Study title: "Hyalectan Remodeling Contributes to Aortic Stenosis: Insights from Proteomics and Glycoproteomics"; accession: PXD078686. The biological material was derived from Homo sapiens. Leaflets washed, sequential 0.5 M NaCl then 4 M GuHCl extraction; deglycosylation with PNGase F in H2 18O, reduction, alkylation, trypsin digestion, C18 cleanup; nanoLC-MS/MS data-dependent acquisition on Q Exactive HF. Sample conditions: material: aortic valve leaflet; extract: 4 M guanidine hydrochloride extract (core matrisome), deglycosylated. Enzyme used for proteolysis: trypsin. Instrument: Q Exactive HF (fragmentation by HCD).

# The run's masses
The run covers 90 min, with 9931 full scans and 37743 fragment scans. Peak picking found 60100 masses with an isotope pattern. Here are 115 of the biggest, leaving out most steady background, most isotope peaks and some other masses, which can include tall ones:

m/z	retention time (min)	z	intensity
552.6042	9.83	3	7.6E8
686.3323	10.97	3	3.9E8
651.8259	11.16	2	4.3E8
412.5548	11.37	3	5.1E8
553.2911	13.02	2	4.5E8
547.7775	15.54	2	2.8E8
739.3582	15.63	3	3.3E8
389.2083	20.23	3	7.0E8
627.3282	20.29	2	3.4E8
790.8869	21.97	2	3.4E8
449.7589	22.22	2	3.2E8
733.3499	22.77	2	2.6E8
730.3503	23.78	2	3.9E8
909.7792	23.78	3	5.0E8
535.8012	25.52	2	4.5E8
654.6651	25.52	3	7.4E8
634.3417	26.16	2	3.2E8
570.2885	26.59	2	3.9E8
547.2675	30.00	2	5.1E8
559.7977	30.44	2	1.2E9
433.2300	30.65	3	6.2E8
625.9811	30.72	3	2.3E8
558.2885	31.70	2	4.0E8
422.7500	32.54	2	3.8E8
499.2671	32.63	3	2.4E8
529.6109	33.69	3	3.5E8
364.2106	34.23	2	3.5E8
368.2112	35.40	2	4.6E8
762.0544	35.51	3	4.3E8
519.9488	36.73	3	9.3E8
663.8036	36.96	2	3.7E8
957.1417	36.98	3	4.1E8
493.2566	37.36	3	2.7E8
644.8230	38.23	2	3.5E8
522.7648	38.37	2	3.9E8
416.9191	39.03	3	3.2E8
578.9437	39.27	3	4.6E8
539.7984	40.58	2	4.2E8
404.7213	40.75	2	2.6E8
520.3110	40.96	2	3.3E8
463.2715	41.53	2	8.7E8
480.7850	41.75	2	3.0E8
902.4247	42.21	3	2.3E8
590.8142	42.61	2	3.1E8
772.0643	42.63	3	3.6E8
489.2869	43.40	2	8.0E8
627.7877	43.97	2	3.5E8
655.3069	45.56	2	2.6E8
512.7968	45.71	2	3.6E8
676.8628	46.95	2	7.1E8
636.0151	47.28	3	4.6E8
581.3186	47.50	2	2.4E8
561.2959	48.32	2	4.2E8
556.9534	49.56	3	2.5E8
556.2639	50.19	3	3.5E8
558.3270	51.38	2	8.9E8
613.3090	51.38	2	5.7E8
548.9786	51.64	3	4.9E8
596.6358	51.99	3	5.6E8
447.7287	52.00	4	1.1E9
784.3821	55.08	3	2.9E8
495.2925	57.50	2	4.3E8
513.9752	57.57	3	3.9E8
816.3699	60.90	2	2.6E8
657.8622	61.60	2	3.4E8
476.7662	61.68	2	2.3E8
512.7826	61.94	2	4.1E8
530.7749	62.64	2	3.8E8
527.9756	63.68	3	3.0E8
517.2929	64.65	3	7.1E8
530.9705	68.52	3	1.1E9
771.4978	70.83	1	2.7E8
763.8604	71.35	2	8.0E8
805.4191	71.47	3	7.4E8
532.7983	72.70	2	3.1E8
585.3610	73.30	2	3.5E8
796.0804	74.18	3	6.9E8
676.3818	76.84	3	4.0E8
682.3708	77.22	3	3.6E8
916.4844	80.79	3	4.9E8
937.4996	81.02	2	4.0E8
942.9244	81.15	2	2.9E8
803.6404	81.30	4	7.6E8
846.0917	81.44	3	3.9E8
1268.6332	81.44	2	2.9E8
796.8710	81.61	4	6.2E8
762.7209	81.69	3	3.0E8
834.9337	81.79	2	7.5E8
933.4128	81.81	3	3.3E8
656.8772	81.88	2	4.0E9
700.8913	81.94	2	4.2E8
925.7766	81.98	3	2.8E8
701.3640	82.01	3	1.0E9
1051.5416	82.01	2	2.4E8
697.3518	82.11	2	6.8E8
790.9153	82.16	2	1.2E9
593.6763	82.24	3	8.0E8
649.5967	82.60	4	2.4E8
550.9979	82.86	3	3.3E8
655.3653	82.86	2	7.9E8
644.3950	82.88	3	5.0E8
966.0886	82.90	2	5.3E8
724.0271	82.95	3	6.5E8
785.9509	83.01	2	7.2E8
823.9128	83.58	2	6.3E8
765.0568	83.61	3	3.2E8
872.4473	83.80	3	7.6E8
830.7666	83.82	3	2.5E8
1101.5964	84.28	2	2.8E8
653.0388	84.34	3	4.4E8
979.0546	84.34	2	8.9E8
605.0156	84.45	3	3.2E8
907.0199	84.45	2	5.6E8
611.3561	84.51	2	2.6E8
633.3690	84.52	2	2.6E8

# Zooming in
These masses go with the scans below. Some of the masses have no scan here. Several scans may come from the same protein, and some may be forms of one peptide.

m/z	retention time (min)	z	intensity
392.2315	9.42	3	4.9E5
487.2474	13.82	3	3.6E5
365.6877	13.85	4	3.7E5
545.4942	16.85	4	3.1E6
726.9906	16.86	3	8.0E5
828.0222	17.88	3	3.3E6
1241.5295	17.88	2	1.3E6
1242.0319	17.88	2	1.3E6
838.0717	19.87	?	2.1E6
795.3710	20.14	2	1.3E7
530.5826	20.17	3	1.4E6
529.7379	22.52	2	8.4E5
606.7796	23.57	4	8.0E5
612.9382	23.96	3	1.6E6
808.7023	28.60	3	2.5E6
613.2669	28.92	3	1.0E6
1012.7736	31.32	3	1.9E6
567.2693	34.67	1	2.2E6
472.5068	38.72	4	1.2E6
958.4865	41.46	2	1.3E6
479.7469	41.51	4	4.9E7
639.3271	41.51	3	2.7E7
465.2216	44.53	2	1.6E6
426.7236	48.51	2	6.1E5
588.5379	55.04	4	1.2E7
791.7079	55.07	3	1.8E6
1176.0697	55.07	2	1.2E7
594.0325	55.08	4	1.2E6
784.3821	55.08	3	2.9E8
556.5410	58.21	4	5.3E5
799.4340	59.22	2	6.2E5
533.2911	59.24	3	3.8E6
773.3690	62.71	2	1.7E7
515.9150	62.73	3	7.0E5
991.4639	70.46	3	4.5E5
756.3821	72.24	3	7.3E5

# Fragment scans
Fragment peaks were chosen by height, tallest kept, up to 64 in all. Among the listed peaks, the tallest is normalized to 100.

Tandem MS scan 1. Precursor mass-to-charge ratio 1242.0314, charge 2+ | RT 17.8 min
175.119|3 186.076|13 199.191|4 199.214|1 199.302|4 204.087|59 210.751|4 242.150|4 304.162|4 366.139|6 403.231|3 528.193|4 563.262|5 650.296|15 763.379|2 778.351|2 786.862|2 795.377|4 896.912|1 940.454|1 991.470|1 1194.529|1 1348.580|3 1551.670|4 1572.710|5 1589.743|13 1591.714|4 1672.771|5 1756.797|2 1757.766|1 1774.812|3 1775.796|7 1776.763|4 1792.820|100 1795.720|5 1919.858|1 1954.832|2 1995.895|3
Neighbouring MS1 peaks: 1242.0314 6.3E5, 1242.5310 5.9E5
Marked peaks: [(175.119, "y1"), (186.076, "oxonium HexNAc-H2O"), (204.087, "oxonium HexNAc"), (242.150, "b2"), (304.162, "y2"), (366.139, "oxonium HexHexNAc"), (403.231, "y3"), (528.193, "oxonium Hex2HexNAc"), (563.262, "y4"), (650.296, "y5"), (763.379, "y6"), (795.377, "Y0++"), (896.912, "Y1++"), (940.454, "b8"), (991.470, "y8"), (1589.743, "Y0"), (1792.820, "Y1"), (1995.895, "Y2")]
Proposed peptide: LQNNENN(HexNAc2Hex3)ISC(cam)VER with an M+1 precursor
Confidence: good, 90%

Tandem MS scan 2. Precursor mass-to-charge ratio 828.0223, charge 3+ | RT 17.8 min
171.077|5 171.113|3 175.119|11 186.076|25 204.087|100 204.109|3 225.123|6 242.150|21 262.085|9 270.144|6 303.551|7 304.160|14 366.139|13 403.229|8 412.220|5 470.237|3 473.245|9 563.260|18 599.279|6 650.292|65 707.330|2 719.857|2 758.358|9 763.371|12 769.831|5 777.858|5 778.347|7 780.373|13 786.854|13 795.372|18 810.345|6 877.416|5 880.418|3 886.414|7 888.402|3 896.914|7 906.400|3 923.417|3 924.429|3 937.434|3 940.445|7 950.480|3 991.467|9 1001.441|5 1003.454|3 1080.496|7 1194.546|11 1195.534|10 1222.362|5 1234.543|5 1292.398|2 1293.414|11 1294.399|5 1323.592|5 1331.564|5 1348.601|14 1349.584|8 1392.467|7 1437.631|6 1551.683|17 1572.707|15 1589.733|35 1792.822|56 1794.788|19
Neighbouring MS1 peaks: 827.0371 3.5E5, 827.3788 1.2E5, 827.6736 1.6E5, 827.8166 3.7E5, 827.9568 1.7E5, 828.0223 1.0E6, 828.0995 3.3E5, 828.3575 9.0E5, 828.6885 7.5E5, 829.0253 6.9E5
Marked peaks: [(175.119, "y1"), (186.076, "oxonium HexNAc-H2O"), (204.087, "oxonium HexNAc"), (225.123, "b2-NH3"), (242.150, "b2"), (304.160, "y2"), (366.139, "oxonium HexHexNAc"), (403.229, "y3"), (470.237, "b4"), (563.260, "y4"), (599.279, "b5"), (650.292, "y5"), (763.371, "y6"), (795.372, "Y0++"), (810.345, "b7-NH3"), (877.416, "y7"), (896.914, "Y1++"), (923.417, "b8-NH3"), (940.445, "b8"), (991.467, "y8"), (1234.543, "y10"), (1331.564, "y11-NH3"), (1348.601, "y11"), (1589.733, "Y0"), (1792.822, "Y1")]
Proposed peptide: LQNNENN(HexNAc2Hex3)ISC(cam)VER
Confidence: good, 90%

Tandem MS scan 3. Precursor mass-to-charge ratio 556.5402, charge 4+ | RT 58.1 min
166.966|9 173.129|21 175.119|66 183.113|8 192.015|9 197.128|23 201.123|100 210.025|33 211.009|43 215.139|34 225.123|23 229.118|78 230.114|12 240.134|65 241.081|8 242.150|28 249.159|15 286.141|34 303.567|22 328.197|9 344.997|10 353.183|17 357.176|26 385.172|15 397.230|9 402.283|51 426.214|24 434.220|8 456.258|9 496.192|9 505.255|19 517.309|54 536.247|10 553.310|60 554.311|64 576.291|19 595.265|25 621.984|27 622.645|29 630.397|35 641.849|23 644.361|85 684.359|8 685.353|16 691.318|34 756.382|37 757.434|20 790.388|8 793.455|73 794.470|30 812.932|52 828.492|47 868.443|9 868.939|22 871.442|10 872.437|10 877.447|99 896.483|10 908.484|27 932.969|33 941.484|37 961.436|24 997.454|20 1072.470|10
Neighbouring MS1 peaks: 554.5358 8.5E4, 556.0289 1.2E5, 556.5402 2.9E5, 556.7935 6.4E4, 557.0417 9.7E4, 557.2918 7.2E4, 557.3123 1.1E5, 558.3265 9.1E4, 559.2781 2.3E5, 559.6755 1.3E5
Marked peaks: [(175.119, "y1"), (201.123, "a2"), (229.118, "b2"), (242.150, "LQ internal"), (357.176, "ELN internal"), (397.230, "y6++"), (402.283, "y3"), (517.309, "y4"), (630.397, "y5"), (641.849, "y10++"), (756.382, "y12++"), (793.455, "y6"), (812.932, "y13++"), (868.443, "y14-H2O++"), (868.939, "y14-NH3++"), (877.447, "y14++"), (908.484, "y7"), (932.969, "y15-NH3++"), (941.484, "y15++")]
Proposed peptide: VELQELNDRFAN(deam)YIDKVR
Confidence: firm, 99%

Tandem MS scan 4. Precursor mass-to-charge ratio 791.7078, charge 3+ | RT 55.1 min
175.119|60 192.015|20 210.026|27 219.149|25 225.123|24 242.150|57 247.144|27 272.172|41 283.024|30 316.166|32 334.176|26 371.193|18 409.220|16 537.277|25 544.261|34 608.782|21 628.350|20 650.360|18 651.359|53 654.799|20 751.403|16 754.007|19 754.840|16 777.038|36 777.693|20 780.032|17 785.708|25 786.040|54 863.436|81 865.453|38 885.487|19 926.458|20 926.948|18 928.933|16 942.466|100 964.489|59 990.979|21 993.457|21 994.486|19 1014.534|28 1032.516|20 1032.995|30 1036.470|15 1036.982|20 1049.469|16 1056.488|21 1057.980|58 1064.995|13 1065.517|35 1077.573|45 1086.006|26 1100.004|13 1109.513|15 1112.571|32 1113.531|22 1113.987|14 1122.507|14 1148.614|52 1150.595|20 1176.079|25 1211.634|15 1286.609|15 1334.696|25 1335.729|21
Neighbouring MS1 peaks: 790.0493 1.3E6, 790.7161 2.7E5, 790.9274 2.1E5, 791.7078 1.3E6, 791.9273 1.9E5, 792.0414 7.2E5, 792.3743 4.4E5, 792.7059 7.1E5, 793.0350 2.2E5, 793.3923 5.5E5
Marked peaks: [(175.119, "y1"), (225.123, "b2-NH3"), (242.150, "b2"), (371.193, "b3"), (409.220, "y3"), (537.277, "y4"), (650.360, "y5"), (654.799, "b10++"), (751.403, "y6"), (754.840, "b12++"), (785.708, "parent-H2O+++"), (786.040, "parent-NH3+++"), (865.453, "y7"), (926.458, "y15++"), (993.457, "y16-NH3++"), (994.486, "y8"), (1057.980, "y17-NH3++"), (1065.517, "y9"), (1100.004, "b18++")]
Proposed peptide: LQEEMLQREEAENTLQSFR with a sodium ion in place of a proton (+21.982 Da); the site is not settled
Confidence: good, 90%

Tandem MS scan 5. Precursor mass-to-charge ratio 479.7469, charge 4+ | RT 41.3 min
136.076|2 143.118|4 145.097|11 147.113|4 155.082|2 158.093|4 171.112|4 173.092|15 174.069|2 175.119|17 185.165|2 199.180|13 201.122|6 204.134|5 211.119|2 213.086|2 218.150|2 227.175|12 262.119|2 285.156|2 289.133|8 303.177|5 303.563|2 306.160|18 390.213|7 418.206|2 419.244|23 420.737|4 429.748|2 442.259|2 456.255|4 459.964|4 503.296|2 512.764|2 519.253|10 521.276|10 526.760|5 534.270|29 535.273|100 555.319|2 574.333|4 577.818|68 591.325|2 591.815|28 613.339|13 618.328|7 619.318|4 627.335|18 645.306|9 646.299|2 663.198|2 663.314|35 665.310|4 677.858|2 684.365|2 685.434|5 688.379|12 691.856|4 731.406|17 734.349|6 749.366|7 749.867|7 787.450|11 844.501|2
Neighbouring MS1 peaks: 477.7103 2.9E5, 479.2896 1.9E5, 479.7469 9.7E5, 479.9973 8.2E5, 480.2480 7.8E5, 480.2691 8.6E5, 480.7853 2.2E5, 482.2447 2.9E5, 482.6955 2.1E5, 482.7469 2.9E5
Marked peaks: [(158.093, "y1-NH3"), (175.119, "y1"), (211.119, "b2-NH3"), (289.133, "y2-NH3"), (306.160, "y2"), (419.244, "y3"), (420.737, "b7++"), (456.255, "b4"), (526.760, "b9-NH3++"), (534.270, "y4"), (535.273, "b9++"), (555.319, "b5"), (591.815, "b10++"), (618.328, "b11-H2O++"), (627.335, "b11++"), (645.306, "y5-H2O"), (663.314, "y5"), (684.365, "b6"), (691.856, "b12++"), (734.349, "y6"), (749.366, "b13++"), (749.867, "b13++ M+1")]
Proposed peptide: ARVEVERDNLAEDIMR
Confidence: firm, 99%
Likely also present: TAVNALWGK/2 at m/z 480.27, with y1 147.113, b2 173.092, y2 204.134, y3 390.213, y4 503.296, y5 574.333, y6 688.379, y7 787.450

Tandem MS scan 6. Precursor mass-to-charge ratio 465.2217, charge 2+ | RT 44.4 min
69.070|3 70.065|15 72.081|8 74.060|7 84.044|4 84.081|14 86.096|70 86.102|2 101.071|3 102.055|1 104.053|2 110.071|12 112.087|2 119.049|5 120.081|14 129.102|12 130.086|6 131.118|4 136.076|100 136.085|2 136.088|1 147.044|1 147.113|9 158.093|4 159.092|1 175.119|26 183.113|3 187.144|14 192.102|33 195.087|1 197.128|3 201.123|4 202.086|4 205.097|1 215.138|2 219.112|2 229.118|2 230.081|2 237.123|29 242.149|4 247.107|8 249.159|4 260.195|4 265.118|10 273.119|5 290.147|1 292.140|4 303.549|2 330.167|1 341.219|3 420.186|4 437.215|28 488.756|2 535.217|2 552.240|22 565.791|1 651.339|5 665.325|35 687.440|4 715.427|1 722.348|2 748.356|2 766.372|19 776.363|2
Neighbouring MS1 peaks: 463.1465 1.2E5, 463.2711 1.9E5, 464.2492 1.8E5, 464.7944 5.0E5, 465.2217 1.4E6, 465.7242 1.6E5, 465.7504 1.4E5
Marked peaks: [(74.060, "imm(T)"), (86.096, "imm(L/I)"), (112.087, "imm(R-NH3)"), (120.081, "imm(F)"), (136.076, "imm(Y)"), (158.093, "y1-NH3"), (175.119, "y1"), (187.144, "TL-CO internal"), (197.128, "TL-H2O internal"), (201.123, "LD-CO internal"), (215.138, "TL internal"), (229.118, "LD internal"), (237.123, "a2"), (247.107, "b2-H2O"), (265.118, "b2"), (273.119, "y2-NH3"), (290.147, "y2"), (330.167, "TLD internal"), (420.186, "y3-NH3"), (437.215, "y3"), (535.217, "y4-NH3"), (552.240, "y4"), (665.325, "y5"), (748.356, "y6-H2O"), (766.372, "y6")]
Proposed peptide: YTLDFDR
Confidence: firm, 99%

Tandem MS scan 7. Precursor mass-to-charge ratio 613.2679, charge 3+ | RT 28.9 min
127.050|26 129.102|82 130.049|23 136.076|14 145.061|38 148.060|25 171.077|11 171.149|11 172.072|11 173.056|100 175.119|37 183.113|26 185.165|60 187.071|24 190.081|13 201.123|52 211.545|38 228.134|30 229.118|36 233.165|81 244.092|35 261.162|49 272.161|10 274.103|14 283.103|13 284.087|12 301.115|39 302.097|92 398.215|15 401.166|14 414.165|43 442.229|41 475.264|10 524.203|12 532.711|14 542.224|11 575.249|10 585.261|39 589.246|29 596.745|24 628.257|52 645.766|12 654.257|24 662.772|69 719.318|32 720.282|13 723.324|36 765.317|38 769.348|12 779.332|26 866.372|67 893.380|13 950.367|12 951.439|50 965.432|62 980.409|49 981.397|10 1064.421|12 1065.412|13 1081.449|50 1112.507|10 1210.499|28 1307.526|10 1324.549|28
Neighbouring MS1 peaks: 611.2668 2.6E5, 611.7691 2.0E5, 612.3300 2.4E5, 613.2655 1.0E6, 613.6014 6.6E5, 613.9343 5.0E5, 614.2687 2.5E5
Marked peaks: [(130.049, "y1-H2O"), (145.061, "a2"), (148.060, "y1"), (173.056, "b2"), (274.103, "a3"), (284.087, "b3-H2O"), (302.097, "b3"), (401.166, "b4"), (532.711, "y9-NH3++"), (596.745, "y10-H2O++"), (628.257, "y5"), (654.257, "y11-NH3++"), (662.772, "y11++"), (719.318, "y12++"), (765.317, "y6"), (893.380, "y7"), (980.409, "y8"), (1064.421, "y9-NH3"), (1081.449, "y9"), (1210.499, "y10"), (1307.526, "y11-NH3"), (1324.549, "y11")]
Proposed peptide: DGQ(deam)VINETSQHHDDLE
Confidence: fair, 70%
Other possibilities: DGQVINETSQHHDDLE with an M+1 precursor [speculative, 5%]

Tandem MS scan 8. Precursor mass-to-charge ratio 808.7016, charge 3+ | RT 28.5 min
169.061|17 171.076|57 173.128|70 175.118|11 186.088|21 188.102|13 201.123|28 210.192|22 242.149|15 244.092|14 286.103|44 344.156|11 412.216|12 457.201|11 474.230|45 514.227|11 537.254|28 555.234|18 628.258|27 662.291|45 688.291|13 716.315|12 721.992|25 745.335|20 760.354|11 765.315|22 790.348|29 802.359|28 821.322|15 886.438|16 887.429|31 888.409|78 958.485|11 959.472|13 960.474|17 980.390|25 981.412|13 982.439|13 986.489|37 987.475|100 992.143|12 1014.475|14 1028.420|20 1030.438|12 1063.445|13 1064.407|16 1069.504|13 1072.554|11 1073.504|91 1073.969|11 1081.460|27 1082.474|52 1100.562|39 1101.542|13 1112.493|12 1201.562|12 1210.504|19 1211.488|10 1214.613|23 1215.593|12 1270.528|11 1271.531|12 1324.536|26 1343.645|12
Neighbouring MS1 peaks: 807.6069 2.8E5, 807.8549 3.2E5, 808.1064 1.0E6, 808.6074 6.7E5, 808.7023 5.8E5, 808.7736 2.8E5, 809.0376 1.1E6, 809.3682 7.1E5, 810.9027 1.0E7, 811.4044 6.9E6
Marked peaks: [(173.128, "a2"), (201.123, "b2"), (628.258, "y5"), (765.315, "y6"), (888.409, "b8"), (980.390, "y8"), (987.475, "b9"), (1063.445, "y9-H2O"), (1073.969, "b19-NH3++"), (1081.460, "y9"), (1082.474, "b19++"), (1100.562, "b10"), (1112.493, "y19++"), (1210.504, "y10"), (1214.613, "b11"), (1324.536, "y11"), (1343.645, "b12")]
Proposed peptide: TVETRDGQ(deam)VINETSQHHDDLE
Confidence: fair, 70%

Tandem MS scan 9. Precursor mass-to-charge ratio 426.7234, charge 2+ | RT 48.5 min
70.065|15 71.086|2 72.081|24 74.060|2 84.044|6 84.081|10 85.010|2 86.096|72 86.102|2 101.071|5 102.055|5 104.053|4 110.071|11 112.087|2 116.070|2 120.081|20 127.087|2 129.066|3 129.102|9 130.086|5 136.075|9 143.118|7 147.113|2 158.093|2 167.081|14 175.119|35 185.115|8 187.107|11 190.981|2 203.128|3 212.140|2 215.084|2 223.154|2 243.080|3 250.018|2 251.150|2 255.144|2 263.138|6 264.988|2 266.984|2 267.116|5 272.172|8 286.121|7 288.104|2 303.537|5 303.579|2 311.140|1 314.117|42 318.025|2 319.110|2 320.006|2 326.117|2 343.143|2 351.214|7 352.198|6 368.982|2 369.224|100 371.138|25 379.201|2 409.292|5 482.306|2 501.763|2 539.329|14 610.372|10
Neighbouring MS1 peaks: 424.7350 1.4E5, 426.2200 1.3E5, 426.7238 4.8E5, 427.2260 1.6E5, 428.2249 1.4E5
Marked peaks: [(70.065, "imm(P)"), (84.044, "a1"), (86.096, "imm(L/I)"), (101.071, "imm(Q)"), (104.053, "imm(M)"), (112.087, "imm(R-NH3)"), (129.066, "AG internal"), (158.093, "y1-NH3"), (175.119, "y1"), (215.084, "a2"), (243.080, "b2"), (255.144, "y2-NH3"), (272.172, "y2"), (286.121, "a3"), (314.117, "b3"), (343.143, "a4"), (351.214, "y3-H2O"), (352.198, "y3-NH3"), (369.224, "y3"), (371.138, "b4"), (482.306, "y4"), (539.329, "y5"), (610.372, "y6")]
Proposed peptide: (pyro)-QMAGLPPR
Confidence: firm, 99%

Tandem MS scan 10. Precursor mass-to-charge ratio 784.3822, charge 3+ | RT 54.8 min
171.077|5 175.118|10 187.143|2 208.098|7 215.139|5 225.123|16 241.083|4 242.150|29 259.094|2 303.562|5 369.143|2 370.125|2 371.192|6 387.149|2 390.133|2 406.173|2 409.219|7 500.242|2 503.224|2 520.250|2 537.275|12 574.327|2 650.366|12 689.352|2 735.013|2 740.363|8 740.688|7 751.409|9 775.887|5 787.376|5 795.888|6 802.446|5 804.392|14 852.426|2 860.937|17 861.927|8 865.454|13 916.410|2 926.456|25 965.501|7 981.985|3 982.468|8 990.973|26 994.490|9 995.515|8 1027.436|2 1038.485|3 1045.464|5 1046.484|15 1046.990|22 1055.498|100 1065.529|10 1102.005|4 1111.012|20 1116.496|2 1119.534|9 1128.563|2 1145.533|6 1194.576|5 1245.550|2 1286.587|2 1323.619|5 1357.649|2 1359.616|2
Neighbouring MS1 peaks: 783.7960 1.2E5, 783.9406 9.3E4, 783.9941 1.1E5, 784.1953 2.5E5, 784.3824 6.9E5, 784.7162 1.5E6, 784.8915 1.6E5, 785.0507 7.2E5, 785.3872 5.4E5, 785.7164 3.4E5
Relative to scan 4, this peptide measures about 21.98 Da lighter. Shared peaks include that scan's y3, y4, y5, y6, y7, y8, y9 and y15++.
Marked peaks: [(175.118, "y1"), (187.143, "TL-CO internal"), (215.139, "TL internal"), (225.123, "b2-NH3"), (241.083, "EE-H2O internal"), (242.150, "b2"), (259.094, "EE internal"), (369.143, "QEE-H2O internal"), (371.192, "b3"), (387.149, "QEE internal"), (390.133, "EEM internal"), (409.219, "y3"), (500.242, "b4"), (520.250, "y4-NH3"), (537.275, "y4"), (650.366, "y5"), (740.363, "y12++"), (751.409, "y6"), (795.888, "y13-NH3++"), (804.392, "y13++"), (852.426, "y14-NH3++"), (860.937, "y14++"), (865.454, "y7"), (926.456, "y15++"), (981.985, "y16-H2O++"), (982.468, "y16-NH3++"), (990.973, "y16++"), (994.490, "y8"), (1046.484, "y17-H2O++"), (1046.990, "y17-NH3++"), (1055.498, "y17++"), (1065.529, "y9"), (1111.012, "y18-NH3++"), (1119.534, "y18++"), (1194.576, "y10"), (1286.587, "b10"), (1323.619, "y11"), (1357.649, "b11")]
Proposed peptide: LQEEMLQREEAENTLQSFR
Confidence: firm, 99%

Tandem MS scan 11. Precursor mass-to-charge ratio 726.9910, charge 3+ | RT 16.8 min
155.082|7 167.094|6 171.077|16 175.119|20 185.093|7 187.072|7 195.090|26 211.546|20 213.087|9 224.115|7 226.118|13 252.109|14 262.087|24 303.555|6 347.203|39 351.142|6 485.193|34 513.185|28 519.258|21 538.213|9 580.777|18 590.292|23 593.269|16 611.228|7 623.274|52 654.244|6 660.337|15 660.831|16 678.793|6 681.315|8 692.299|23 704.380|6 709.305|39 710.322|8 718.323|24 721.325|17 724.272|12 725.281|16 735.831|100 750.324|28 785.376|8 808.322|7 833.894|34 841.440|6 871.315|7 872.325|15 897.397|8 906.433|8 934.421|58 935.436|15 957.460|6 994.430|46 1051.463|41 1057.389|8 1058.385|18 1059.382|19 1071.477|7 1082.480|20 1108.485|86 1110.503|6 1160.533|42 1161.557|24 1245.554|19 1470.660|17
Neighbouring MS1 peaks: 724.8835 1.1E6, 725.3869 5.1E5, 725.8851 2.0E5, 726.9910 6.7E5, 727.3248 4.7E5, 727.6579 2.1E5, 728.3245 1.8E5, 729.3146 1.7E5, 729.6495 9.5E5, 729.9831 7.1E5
Marked peaks: [(155.082, "GP internal"), (167.094, "HG-CO internal"), (175.119, "y1"), (187.072, "DA internal"), (195.090, "HG internal"), (224.115, "NH-CO internal"), (226.118, "PQ internal"), (252.109, "NH internal"), (262.087, "b2"), (347.203, "y3"), (485.193, "a4"), (513.185, "b4"), (519.258, "y5"), (590.292, "y6"), (593.269, "b11++"), (623.274, "y12++"), (678.793, "y13-NH3++"), (681.315, "a6"), (709.305, "b6"), (721.325, "parent-NH3+++"), (735.831, "y14++"), (750.324, "y7"), (785.376, "y15++"), (833.894, "y16++"), (897.397, "y8"), (934.421, "b8"), (994.430, "y9"), (1051.463, "y10"), (1071.477, "b9"), (1108.485, "y11"), (1110.503, "b10-H2O"), (1245.554, "y12"), (1470.660, "y14")]
Proposed peptide: TC(cam)NHPVPQHGGPFC(cam)AGDATR
Confidence: firm, 99%

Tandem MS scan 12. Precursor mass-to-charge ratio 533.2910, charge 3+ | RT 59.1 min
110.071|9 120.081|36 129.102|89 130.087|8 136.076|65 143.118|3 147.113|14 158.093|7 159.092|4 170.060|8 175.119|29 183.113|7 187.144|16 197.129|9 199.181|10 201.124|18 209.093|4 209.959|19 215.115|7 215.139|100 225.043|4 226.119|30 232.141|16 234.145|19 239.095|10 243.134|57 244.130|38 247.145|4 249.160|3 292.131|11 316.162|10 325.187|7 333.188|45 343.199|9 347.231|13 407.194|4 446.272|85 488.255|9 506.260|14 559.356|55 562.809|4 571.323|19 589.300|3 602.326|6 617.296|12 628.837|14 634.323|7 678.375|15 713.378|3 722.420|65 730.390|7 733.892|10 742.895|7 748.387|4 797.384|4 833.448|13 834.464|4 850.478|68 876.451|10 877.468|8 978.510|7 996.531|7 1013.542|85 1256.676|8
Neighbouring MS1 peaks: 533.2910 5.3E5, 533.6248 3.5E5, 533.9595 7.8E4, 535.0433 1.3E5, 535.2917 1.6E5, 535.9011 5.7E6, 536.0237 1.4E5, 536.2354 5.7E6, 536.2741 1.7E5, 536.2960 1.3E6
Marked peaks: [(136.076, "imm(Y)"), (158.093, "y1-NH3"), (175.119, "y1"), (215.115, "y2-NH3"), (215.139, "a2"), (232.141, "y2"), (243.134, "b2"), (244.130, "N(deam)K internal"), (292.131, "YQ internal"), (316.162, "y3-NH3"), (333.188, "y3"), (343.199, "VN(deam)K internal"), (407.194, "N(deam)KY internal"), (446.272, "y4"), (506.260, "VN(deam)KY internal"), (559.356, "y5"), (562.809, "y9-NH3++"), (571.323, "y9++"), (628.837, "y10++"), (678.375, "y11++"), (722.420, "y6"), (733.892, "y12-H2O++"), (742.895, "y12++"), (748.387, "b6"), (833.448, "y7-NH3"), (850.478, "y7"), (876.451, "b7"), (1013.542, "y8")]
Proposed peptide: LEVN(deam)KYQYLLTGR
Confidence: firm, 99%

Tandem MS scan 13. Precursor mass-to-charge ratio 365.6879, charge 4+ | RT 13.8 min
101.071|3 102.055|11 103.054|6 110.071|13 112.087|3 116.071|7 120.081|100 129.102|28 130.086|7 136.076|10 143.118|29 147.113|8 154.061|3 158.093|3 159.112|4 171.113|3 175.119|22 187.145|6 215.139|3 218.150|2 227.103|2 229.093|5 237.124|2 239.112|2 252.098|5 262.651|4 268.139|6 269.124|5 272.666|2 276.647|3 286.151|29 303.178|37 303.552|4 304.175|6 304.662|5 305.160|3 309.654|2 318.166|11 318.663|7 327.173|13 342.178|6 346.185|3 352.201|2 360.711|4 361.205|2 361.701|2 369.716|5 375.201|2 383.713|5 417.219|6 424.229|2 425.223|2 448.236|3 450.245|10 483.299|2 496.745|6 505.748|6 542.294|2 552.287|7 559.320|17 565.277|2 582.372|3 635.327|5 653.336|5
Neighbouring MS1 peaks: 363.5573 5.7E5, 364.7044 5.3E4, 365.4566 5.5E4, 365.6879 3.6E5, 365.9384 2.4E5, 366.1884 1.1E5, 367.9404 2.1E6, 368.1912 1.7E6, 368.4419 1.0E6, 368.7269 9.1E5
Marked peaks: [(101.071, "imm(Q)"), (102.055, "imm(E)"), (110.071, "imm(H)"), (112.087, "imm(R-NH3)"), (120.081, "imm(F)"), (158.093, "y1-NH3"), (175.119, "y1"), (187.145, "TL-CO internal"), (215.139, "TL internal"), (239.112, "TH internal"), (268.139, "b5-NH3++"), (276.647, "b5++"), (286.151, "y2-NH3"), (303.178, "y2"), (318.166, "b6-H2O++"), (318.663, "b6-NH3++"), (327.173, "b6++"), (352.201, "HTL internal"), (375.201, "b7-NH3++"), (383.713, "b7++"), (448.236, "b8++"), (450.245, "y3"), (496.745, "b9-H2O++"), (505.748, "b9++"), (552.287, "b5"), (565.277, "y4"), (635.327, "b6-H2O"), (653.336, "b6")]
Proposed peptide: KGQTHTLEDFQR
Confidence: firm, 99%

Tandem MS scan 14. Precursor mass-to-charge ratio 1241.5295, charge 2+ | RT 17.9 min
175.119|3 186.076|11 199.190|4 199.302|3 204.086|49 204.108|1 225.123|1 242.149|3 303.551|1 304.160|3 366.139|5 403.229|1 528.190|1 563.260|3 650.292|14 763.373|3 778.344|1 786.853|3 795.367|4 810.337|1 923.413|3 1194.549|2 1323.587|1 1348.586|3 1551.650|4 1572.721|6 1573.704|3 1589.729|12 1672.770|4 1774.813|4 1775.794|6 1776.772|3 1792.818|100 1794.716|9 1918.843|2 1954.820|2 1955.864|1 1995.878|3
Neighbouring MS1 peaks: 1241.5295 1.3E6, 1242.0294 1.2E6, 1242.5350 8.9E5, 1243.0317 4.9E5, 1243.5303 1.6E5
Marked peaks: [(175.119, "y1"), (186.076, "oxonium HexNAc-H2O"), (204.086, "oxonium HexNAc"), (225.123, "b2-NH3"), (242.149, "b2"), (304.160, "y2"), (366.139, "oxonium HexHexNAc"), (403.229, "y3"), (528.190, "oxonium Hex2HexNAc"), (563.260, "y4"), (650.292, "y5"), (763.373, "y6"), (795.367, "Y0++"), (810.337, "b7-NH3"), (923.413, "b8-NH3"), (1348.586, "y11"), (1589.729, "Y0"), (1792.818, "Y1"), (1995.878, "Y2")]
Proposed peptide: LQNNENN(HexNAc2Hex3)ISC(cam)VER
Confidence: good, 90%

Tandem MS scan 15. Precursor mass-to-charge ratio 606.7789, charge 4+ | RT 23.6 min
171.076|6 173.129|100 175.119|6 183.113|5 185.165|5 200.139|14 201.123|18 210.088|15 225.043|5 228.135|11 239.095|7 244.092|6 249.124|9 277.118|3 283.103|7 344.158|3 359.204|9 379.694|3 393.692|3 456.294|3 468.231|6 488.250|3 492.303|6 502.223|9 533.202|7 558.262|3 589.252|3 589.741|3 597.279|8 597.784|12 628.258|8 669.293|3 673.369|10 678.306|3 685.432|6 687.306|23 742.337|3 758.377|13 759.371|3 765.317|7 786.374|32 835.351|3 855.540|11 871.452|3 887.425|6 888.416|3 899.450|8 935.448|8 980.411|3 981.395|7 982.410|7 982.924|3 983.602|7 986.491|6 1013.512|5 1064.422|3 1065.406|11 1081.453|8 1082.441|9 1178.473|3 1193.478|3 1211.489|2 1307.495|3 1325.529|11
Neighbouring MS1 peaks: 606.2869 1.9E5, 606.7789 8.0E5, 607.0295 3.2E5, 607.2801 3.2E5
Marked peaks: [(173.129, "a2"), (183.113, "b2-H2O"), (201.123, "b2"), (502.223, "ETRD internal"), (628.258, "y5"), (742.337, "b7-NH3"), (759.371, "b7"), (765.317, "y6"), (887.425, "b8"), (981.395, "y8"), (986.491, "b9"), (1064.422, "y9-H2O"), (1065.406, "y9-NH3"), (1082.441, "y9"), (1193.478, "y10-H2O"), (1211.489, "y10"), (1325.529, "y11")]
Proposed peptide: TVETRDGQVINETSQ(deam)HHDDLE
Confidence: good, 85%
Other possibilities: TVETRDGQVIN(deam)ETSQHHDDLE [speculative, 5%]

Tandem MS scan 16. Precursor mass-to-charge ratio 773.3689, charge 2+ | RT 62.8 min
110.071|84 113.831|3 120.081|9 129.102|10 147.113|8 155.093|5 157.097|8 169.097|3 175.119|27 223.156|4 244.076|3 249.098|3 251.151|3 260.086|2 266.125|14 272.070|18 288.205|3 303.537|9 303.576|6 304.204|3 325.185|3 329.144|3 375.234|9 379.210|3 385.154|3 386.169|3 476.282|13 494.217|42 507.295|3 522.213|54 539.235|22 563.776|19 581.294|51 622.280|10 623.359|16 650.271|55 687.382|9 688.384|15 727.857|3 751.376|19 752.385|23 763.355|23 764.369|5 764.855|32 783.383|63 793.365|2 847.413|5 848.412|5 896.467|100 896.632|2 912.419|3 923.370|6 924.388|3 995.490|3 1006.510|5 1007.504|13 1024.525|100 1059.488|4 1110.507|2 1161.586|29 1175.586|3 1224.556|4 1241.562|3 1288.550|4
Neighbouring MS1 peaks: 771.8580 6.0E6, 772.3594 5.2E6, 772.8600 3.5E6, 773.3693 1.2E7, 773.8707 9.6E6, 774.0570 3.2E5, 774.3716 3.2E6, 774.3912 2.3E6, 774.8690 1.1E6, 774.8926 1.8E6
Marked peaks: [(110.071, "imm(H)"), (120.081, "imm(F)"), (175.119, "y1"), (223.156, "IH-CO internal"), (244.076, "a2"), (251.151, "IH internal"), (266.125, "HQ internal"), (272.070, "b2"), (288.205, "y2"), (375.234, "y3"), (379.210, "IHQ internal"), (385.154, "b3"), (476.282, "y4"), (494.217, "a4"), (522.213, "b4"), (539.235, "C(cam)IHQ internal"), (581.294, "y9++"), (622.280, "a5"), (650.271, "b5"), (763.355, "b6"), (764.369, "parent-H2O++"), (764.855, "parent-NH3++"), (783.383, "y6"), (896.467, "y7"), (1006.510, "y8-H2O"), (1007.504, "y8-NH3"), (1024.525, "y8"), (1161.586, "y9")]
Proposed peptide: (pyro)-QC(cam)IHQLC(cam)FTSLR
Confidence: firm, 99%

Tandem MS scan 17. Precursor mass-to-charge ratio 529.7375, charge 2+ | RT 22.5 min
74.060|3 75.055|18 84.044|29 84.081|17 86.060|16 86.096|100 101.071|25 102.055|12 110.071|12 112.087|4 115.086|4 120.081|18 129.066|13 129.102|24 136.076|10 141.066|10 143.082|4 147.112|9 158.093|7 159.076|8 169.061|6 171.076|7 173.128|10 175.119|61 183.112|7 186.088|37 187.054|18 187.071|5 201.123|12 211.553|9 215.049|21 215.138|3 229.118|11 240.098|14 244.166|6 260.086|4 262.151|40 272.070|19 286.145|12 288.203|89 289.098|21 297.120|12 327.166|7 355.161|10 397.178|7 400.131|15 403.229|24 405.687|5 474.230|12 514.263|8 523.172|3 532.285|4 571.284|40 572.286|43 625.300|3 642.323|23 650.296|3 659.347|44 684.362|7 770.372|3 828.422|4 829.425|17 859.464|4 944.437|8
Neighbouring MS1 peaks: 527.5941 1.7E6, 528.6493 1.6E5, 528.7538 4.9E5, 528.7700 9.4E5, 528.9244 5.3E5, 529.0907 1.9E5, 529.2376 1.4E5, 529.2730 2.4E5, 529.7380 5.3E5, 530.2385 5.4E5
Marked peaks: [(84.044, "imm(Q-NH3)"), (86.096, "imm(L/I)"), (101.071, "imm(Q)"), (112.087, "imm(R-NH3)"), (129.066, "AG internal"), (158.093, "y1-NH3"), (175.119, "y1"), (186.088, "GQ internal"), (187.054, "a2"), (201.123, "DI-CO internal"), (215.049, "b2"), (229.118, "DI internal"), (272.070, "b3"), (288.203, "y2"), (400.131, "b4"), (403.229, "y3"), (514.263, "y4-NH3"), (642.323, "y5-NH3"), (659.347, "y5"), (770.372, "y6-NH3")]
Proposed peptide: C(pyrocam)AGQQQDIR
Confidence: fair, 75%

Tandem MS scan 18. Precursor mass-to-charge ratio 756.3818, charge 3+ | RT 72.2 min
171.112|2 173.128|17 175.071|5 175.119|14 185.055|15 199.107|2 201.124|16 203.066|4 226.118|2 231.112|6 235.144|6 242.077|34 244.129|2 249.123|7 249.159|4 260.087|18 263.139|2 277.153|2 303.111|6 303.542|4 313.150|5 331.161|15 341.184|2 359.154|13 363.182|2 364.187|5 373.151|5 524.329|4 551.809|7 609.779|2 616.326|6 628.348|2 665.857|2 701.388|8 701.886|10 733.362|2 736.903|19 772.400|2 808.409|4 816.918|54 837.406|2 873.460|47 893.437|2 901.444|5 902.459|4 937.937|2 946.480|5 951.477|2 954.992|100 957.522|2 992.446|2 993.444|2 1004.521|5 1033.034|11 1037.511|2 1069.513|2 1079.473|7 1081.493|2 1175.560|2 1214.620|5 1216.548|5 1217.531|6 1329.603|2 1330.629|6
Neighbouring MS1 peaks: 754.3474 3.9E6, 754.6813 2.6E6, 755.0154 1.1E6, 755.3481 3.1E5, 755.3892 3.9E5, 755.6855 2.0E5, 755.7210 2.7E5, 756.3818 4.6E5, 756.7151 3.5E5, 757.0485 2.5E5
Marked peaks: [(171.112, "AV internal"), (175.071, "a2"), (175.119, "y1"), (185.055, "b2-H2O"), (203.066, "b2"), (226.118, "QP internal"), (231.112, "FT-H2O internal"), (235.144, "VY-CO internal"), (242.077, "b3-H2O"), (244.129, "SGV internal"), (249.123, "FT internal"), (249.159, "YL-CO internal"), (260.087, "b3"), (263.139, "VY internal"), (277.153, "YL internal"), (303.111, "C(cam)AA internal"), (331.161, "a4"), (359.154, "b4"), (524.329, "y4-NH3"), (551.809, "y9++"), (616.326, "y10++"), (665.857, "y11++"), (701.388, "y12++"), (701.886, "y12++ M+1"), (736.903, "y13++"), (808.409, "y14-NH3++"), (816.918, "y14++"), (873.460, "y15++"), (946.480, "y16-NH3++"), (954.992, "y16++"), (957.522, "y8-NH3"), (1004.521, "y17++"), (1033.034, "y18++"), (1214.620, "y10-NH3")]
Proposed peptide: DSGVYLC(cam)AAVEQGFTQPLRR
Confidence: firm, 99%

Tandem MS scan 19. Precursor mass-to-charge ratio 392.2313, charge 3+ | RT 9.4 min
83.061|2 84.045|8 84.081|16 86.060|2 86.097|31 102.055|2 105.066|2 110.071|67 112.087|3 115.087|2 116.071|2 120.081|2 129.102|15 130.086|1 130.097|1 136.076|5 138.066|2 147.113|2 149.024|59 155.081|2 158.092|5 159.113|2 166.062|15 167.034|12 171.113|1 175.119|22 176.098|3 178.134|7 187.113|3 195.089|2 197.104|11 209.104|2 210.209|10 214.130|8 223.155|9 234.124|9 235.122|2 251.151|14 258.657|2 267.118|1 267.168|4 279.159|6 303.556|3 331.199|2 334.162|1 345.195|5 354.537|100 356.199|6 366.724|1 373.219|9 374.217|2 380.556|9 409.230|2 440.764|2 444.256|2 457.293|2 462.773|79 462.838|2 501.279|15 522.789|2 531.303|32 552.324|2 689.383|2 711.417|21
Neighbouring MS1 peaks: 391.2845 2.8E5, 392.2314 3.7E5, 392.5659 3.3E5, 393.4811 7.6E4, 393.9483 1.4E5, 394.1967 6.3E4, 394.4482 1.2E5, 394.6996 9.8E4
Marked peaks: [(86.097, "imm(L/I)"), (110.071, "imm(H)"), (112.087, "imm(R-NH3)"), (158.092, "y1-NH3"), (171.113, "LG internal"), (175.119, "y1"), (187.113, "y3++"), (195.089, "HG internal"), (214.130, "GR internal"), (223.155, "a2"), (251.151, "b2"), (354.537, "y10+++"), (373.219, "y3"), (444.256, "y4"), (462.773, "y9++"), (501.279, "y5"), (522.789, "y10-NH3++"), (531.303, "y10++"), (711.417, "y7")]
Proposed peptide: LHGRPLGAPTR
Confidence: firm, 99%

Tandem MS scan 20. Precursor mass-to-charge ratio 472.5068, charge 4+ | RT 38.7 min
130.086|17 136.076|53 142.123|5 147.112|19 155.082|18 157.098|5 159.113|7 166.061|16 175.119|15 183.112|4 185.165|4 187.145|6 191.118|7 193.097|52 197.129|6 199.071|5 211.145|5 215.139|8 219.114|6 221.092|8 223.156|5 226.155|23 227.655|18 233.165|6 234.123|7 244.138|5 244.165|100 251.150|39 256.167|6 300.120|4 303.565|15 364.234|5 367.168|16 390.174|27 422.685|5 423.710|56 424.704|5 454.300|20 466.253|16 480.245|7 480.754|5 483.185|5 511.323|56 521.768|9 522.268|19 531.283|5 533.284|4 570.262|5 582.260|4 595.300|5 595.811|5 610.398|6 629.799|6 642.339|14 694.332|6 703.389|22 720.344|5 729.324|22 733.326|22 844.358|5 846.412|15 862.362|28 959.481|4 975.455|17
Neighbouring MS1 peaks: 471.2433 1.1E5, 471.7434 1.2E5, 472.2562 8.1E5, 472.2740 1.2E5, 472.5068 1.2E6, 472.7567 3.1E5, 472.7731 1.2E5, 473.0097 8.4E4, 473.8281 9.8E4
Marked peaks: none
Proposed peptide: no confident match

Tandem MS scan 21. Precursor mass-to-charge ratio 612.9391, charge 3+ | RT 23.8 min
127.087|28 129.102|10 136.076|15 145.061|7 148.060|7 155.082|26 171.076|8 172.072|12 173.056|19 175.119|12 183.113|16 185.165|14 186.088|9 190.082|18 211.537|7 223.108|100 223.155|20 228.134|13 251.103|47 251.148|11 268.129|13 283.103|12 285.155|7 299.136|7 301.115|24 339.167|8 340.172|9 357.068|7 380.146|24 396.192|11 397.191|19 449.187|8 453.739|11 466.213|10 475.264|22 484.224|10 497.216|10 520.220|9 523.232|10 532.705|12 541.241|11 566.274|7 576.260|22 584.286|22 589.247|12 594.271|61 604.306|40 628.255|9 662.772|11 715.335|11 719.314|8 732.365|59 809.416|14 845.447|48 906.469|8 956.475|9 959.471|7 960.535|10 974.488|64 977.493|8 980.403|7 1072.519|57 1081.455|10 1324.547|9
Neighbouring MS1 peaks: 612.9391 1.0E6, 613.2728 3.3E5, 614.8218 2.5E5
Marked peaks: [(145.061, "a2"), (148.060, "y1"), (173.056, "b2"), (283.103, "b3-H2O"), (301.115, "b3"), (628.255, "y5"), (662.772, "y11++"), (719.314, "y12++"), (980.403, "y8"), (1081.455, "y9"), (1324.547, "y11")]
Proposed peptide: DGQVINETSQHHDDLE
Confidence: good, 90%

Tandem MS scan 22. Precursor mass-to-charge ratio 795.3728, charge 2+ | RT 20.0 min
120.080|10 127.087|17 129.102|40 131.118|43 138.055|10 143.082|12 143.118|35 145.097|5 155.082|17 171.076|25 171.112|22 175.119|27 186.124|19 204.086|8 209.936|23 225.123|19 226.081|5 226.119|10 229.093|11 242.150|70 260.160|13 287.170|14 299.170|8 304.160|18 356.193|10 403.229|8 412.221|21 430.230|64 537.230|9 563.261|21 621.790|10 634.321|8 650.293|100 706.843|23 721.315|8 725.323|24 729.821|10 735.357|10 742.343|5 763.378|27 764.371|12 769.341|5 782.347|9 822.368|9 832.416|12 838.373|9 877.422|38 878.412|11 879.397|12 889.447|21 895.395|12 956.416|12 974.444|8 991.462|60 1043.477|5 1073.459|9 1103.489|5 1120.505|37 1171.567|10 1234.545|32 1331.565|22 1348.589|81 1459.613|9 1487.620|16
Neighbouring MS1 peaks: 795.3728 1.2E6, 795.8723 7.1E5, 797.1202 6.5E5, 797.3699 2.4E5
Marked peaks: [(175.119, "y1"), (225.123, "b2-NH3"), (229.093, "NN internal"), (242.150, "b2"), (304.160, "y2"), (356.193, "b3"), (403.229, "y3"), (563.261, "y4"), (650.293, "y5"), (729.821, "y12-H2O++"), (763.378, "y6"), (877.422, "y7"), (974.444, "y8-NH3"), (991.462, "y8"), (1120.505, "y9"), (1234.545, "y10"), (1331.565, "y11-NH3"), (1348.589, "y11"), (1459.613, "y12-NH3")]
Proposed peptide: LQNNENNISC(cam)VER
Confidence: firm, 99%

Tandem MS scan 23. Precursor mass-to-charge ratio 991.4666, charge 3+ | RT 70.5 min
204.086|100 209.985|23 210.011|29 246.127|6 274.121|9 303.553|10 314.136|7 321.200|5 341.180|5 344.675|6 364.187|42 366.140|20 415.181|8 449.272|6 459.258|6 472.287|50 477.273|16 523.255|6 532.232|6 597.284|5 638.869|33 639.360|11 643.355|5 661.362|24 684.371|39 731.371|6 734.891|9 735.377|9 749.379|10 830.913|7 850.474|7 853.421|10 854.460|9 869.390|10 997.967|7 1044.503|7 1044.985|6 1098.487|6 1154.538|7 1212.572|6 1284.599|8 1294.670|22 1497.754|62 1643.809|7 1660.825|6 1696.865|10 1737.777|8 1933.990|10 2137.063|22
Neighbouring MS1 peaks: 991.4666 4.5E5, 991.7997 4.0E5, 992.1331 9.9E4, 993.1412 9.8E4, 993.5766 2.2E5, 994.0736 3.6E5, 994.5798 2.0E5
Marked peaks: [(204.086, "oxonium HexNAc"), (364.187, "b3"), (366.140, "oxonium HexHexNAc"), (449.272, "a4"), (459.258, "b4-H2O"), (472.287, "y4"), (477.273, "b4"), (684.371, "y6"), (854.460, "y8"), (1294.670, "y12"), (1933.990, "Y0"), (2137.063, "Y1")]
Proposed peptide: TVYLYPNQTGLPDPLSR carrying about 1038 Da of N-glycan of unsettled composition
Confidence: good, 90%

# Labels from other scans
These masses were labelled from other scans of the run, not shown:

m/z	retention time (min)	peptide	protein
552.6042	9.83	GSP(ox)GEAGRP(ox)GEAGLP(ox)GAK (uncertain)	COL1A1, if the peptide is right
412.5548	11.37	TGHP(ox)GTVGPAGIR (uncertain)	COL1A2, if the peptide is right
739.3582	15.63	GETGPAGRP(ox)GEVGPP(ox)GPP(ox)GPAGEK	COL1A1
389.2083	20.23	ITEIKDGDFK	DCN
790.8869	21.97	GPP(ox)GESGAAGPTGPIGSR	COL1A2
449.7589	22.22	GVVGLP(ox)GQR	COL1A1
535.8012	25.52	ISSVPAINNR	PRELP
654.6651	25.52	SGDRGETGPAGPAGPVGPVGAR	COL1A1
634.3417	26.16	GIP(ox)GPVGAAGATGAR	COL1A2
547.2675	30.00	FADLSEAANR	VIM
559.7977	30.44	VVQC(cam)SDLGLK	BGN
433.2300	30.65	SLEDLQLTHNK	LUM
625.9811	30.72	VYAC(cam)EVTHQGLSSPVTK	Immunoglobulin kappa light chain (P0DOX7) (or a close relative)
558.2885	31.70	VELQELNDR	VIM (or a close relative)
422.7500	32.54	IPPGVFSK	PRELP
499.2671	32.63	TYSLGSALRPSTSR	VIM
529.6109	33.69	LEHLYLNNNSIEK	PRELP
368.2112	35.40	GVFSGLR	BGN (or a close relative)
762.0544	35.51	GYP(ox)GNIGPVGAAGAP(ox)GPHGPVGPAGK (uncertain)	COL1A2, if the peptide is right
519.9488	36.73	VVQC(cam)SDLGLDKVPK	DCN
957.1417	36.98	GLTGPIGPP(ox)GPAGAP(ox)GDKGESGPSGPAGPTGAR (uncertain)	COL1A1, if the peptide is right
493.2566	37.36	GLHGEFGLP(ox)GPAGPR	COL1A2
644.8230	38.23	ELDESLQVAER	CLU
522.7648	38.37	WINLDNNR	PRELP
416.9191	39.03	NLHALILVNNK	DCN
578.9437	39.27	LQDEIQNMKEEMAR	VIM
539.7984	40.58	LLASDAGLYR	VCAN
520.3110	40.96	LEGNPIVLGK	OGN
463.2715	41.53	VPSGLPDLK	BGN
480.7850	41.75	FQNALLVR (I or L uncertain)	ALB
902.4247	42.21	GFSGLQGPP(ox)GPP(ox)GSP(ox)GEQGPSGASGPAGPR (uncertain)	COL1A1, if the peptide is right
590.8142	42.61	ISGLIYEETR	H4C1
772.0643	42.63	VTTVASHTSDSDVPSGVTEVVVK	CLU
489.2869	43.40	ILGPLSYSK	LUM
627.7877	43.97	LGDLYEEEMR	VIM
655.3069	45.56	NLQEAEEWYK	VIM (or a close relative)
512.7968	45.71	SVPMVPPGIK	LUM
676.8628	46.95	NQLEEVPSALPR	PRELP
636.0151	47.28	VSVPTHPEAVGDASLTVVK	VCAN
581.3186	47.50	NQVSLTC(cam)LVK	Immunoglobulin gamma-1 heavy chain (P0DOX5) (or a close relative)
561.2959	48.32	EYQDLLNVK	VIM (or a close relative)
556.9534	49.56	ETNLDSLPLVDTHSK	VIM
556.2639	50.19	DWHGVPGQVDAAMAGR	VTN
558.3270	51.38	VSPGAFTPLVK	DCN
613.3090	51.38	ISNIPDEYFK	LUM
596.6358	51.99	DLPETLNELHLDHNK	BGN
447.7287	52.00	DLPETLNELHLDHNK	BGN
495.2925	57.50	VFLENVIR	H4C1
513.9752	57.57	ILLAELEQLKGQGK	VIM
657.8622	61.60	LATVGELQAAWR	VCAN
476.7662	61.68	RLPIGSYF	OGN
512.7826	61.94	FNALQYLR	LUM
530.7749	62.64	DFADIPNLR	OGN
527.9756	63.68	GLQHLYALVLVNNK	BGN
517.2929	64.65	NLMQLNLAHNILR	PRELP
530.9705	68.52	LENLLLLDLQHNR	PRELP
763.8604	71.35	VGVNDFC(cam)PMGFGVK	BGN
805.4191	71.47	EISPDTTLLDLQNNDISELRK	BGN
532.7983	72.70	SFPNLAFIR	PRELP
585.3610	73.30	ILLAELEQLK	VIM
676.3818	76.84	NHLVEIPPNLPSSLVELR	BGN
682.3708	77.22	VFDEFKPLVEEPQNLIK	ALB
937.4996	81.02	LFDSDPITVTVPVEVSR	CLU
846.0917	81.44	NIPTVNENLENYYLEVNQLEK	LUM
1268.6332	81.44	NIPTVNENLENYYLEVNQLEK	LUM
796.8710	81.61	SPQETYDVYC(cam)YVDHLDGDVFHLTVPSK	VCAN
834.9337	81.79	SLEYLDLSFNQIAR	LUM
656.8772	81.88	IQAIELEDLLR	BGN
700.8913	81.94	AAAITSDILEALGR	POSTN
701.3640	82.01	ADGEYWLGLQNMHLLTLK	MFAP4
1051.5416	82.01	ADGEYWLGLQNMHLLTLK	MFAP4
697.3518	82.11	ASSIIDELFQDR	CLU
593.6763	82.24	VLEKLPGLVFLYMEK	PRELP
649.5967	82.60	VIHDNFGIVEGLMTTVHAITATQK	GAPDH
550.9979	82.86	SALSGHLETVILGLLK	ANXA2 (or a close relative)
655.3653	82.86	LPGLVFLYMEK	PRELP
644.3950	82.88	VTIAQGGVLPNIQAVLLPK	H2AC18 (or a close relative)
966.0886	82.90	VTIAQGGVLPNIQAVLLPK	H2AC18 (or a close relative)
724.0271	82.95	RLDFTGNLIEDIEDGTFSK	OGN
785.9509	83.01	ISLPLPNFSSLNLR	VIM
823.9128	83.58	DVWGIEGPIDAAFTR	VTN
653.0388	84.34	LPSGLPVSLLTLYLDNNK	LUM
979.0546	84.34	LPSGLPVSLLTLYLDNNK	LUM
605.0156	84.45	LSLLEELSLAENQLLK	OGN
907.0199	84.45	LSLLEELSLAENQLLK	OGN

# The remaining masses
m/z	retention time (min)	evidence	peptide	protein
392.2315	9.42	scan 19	LHGRPLGAPTR	LAMA5
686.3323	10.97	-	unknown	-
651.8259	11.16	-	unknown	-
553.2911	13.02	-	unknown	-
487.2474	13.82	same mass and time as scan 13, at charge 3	KGQTHTLEDFQR	HSD17B10
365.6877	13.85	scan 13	KGQTHTLEDFQR	HSD17B10
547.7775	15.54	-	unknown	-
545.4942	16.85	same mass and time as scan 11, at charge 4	TC(cam)NHPVPQHGGPFC(cam)AGDATR	CFP
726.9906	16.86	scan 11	TC(cam)NHPVPQHGGPFC(cam)AGDATR	CFP
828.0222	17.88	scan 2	LQNNENN(HexNAc2Hex3)ISC(cam)VER	CFHR1 (or a close relative)
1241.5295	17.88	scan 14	LQNNENN(HexNAc2Hex3)ISC(cam)VER	CFHR1 (or a close relative)
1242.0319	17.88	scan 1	LQNNENN(HexNAc2Hex3)ISC(cam)VER with an M+1 precursor	CFHR1 (or a close relative)
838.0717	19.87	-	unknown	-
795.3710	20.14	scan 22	LQNNENNISC(cam)VER	CFHR1 (or a close relative)
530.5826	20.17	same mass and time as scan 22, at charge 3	LQNNENNISC(cam)VER	CFHR1 (or a close relative)
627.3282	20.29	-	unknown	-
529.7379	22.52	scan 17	C(pyrocam)AGQQQDIR (uncertain)	CFP, if the peptide is right
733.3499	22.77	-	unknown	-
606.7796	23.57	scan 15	TVETRDGQVINETSQ(deam)HHDDLE (site uncertain)	VIM
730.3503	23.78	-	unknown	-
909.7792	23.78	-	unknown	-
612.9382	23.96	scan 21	DGQVINETSQHHDDLE	VIM
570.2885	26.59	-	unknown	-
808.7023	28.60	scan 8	TVETRDGQ(deam)VINETSQHHDDLE (uncertain)	VIM, if the peptide is right
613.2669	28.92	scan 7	DGQ(deam)VINETSQHHDDLE (uncertain)	VIM, if the peptide is right
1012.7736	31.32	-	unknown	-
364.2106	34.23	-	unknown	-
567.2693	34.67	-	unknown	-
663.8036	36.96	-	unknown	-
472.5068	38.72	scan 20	unknown	-
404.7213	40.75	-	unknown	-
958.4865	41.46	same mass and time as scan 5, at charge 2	ARVEVERDNLAEDIMR	VIM
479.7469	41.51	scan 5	ARVEVERDNLAEDIMR	VIM
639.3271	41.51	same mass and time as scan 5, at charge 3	ARVEVERDNLAEDIMR	VIM
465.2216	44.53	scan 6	YTLDFDR	ACAN
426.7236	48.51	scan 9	(pyro)-QMAGLPPR	MFAP5
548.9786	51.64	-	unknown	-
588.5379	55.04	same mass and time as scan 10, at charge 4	LQEEMLQREEAENTLQSFR	VIM
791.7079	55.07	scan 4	LQEEMLQREEAENTLQSFR with a sodium ion in place of a proton (+21.982 Da) (unlocalised)	VIM
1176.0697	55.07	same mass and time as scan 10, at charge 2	LQEEMLQREEAENTLQSFR	VIM
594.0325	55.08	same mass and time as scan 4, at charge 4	LQEEMLQREEAENTLQSFR + a sodium ion in place of a proton (+21.982 Da) (site open)	VIM
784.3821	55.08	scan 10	LQEEMLQREEAENTLQSFR	VIM
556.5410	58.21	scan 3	VELQELNDRFAN(deam)YIDKVR	VIM
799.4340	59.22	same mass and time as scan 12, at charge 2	LEVN(deam)KYQYLLTGR	TIMP3
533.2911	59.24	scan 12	LEVN(deam)KYQYLLTGR	TIMP3
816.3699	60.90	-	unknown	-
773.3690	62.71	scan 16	(pyro)-QC(cam)IHQLC(cam)FTSLR	MFAP5
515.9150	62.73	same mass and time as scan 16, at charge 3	(pyro)-QC(cam)IHQLC(cam)FTSLR	MFAP5
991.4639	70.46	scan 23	TVYLYPNQTGLPDPLSR plus an N-glycan near 1038 Da; its composition is open	ACAN
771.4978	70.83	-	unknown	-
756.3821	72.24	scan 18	DSGVYLC(cam)AAVEQGFTQPLRR	SEMA3B
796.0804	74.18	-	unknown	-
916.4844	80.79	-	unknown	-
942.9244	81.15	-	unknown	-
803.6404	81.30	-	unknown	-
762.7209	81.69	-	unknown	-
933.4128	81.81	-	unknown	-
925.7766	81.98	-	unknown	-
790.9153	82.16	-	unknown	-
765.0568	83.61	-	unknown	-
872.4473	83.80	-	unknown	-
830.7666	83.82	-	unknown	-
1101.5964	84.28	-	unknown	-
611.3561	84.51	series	likely an ethoxylated polymer, in a series with steps of C2H4O	-
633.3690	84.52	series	likely an ethoxylated polymer, in a series with steps of C2H4O	-

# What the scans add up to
- Scans 3, 4, 5, 10, 15 and 21: 5 peptides of Vimentin (VIM, P08670). These scans cover residues 105-122, 169-184, 189-207 and 446-466 of its 466 residues. Scans 7 and 8 may belong here too.
- Scans 6 and 23: 2 peptides of Aggrecan core protein (ACAN, P16112). These scans cover residues 164-170 and 652-668 of its 2530 residues.
- Scans 9 and 16: 2 peptides of Microfibrillar-associated protein 5 (MFAP5, Q13361). These scans cover residues 103-114 and 142-149 of its 173 residues.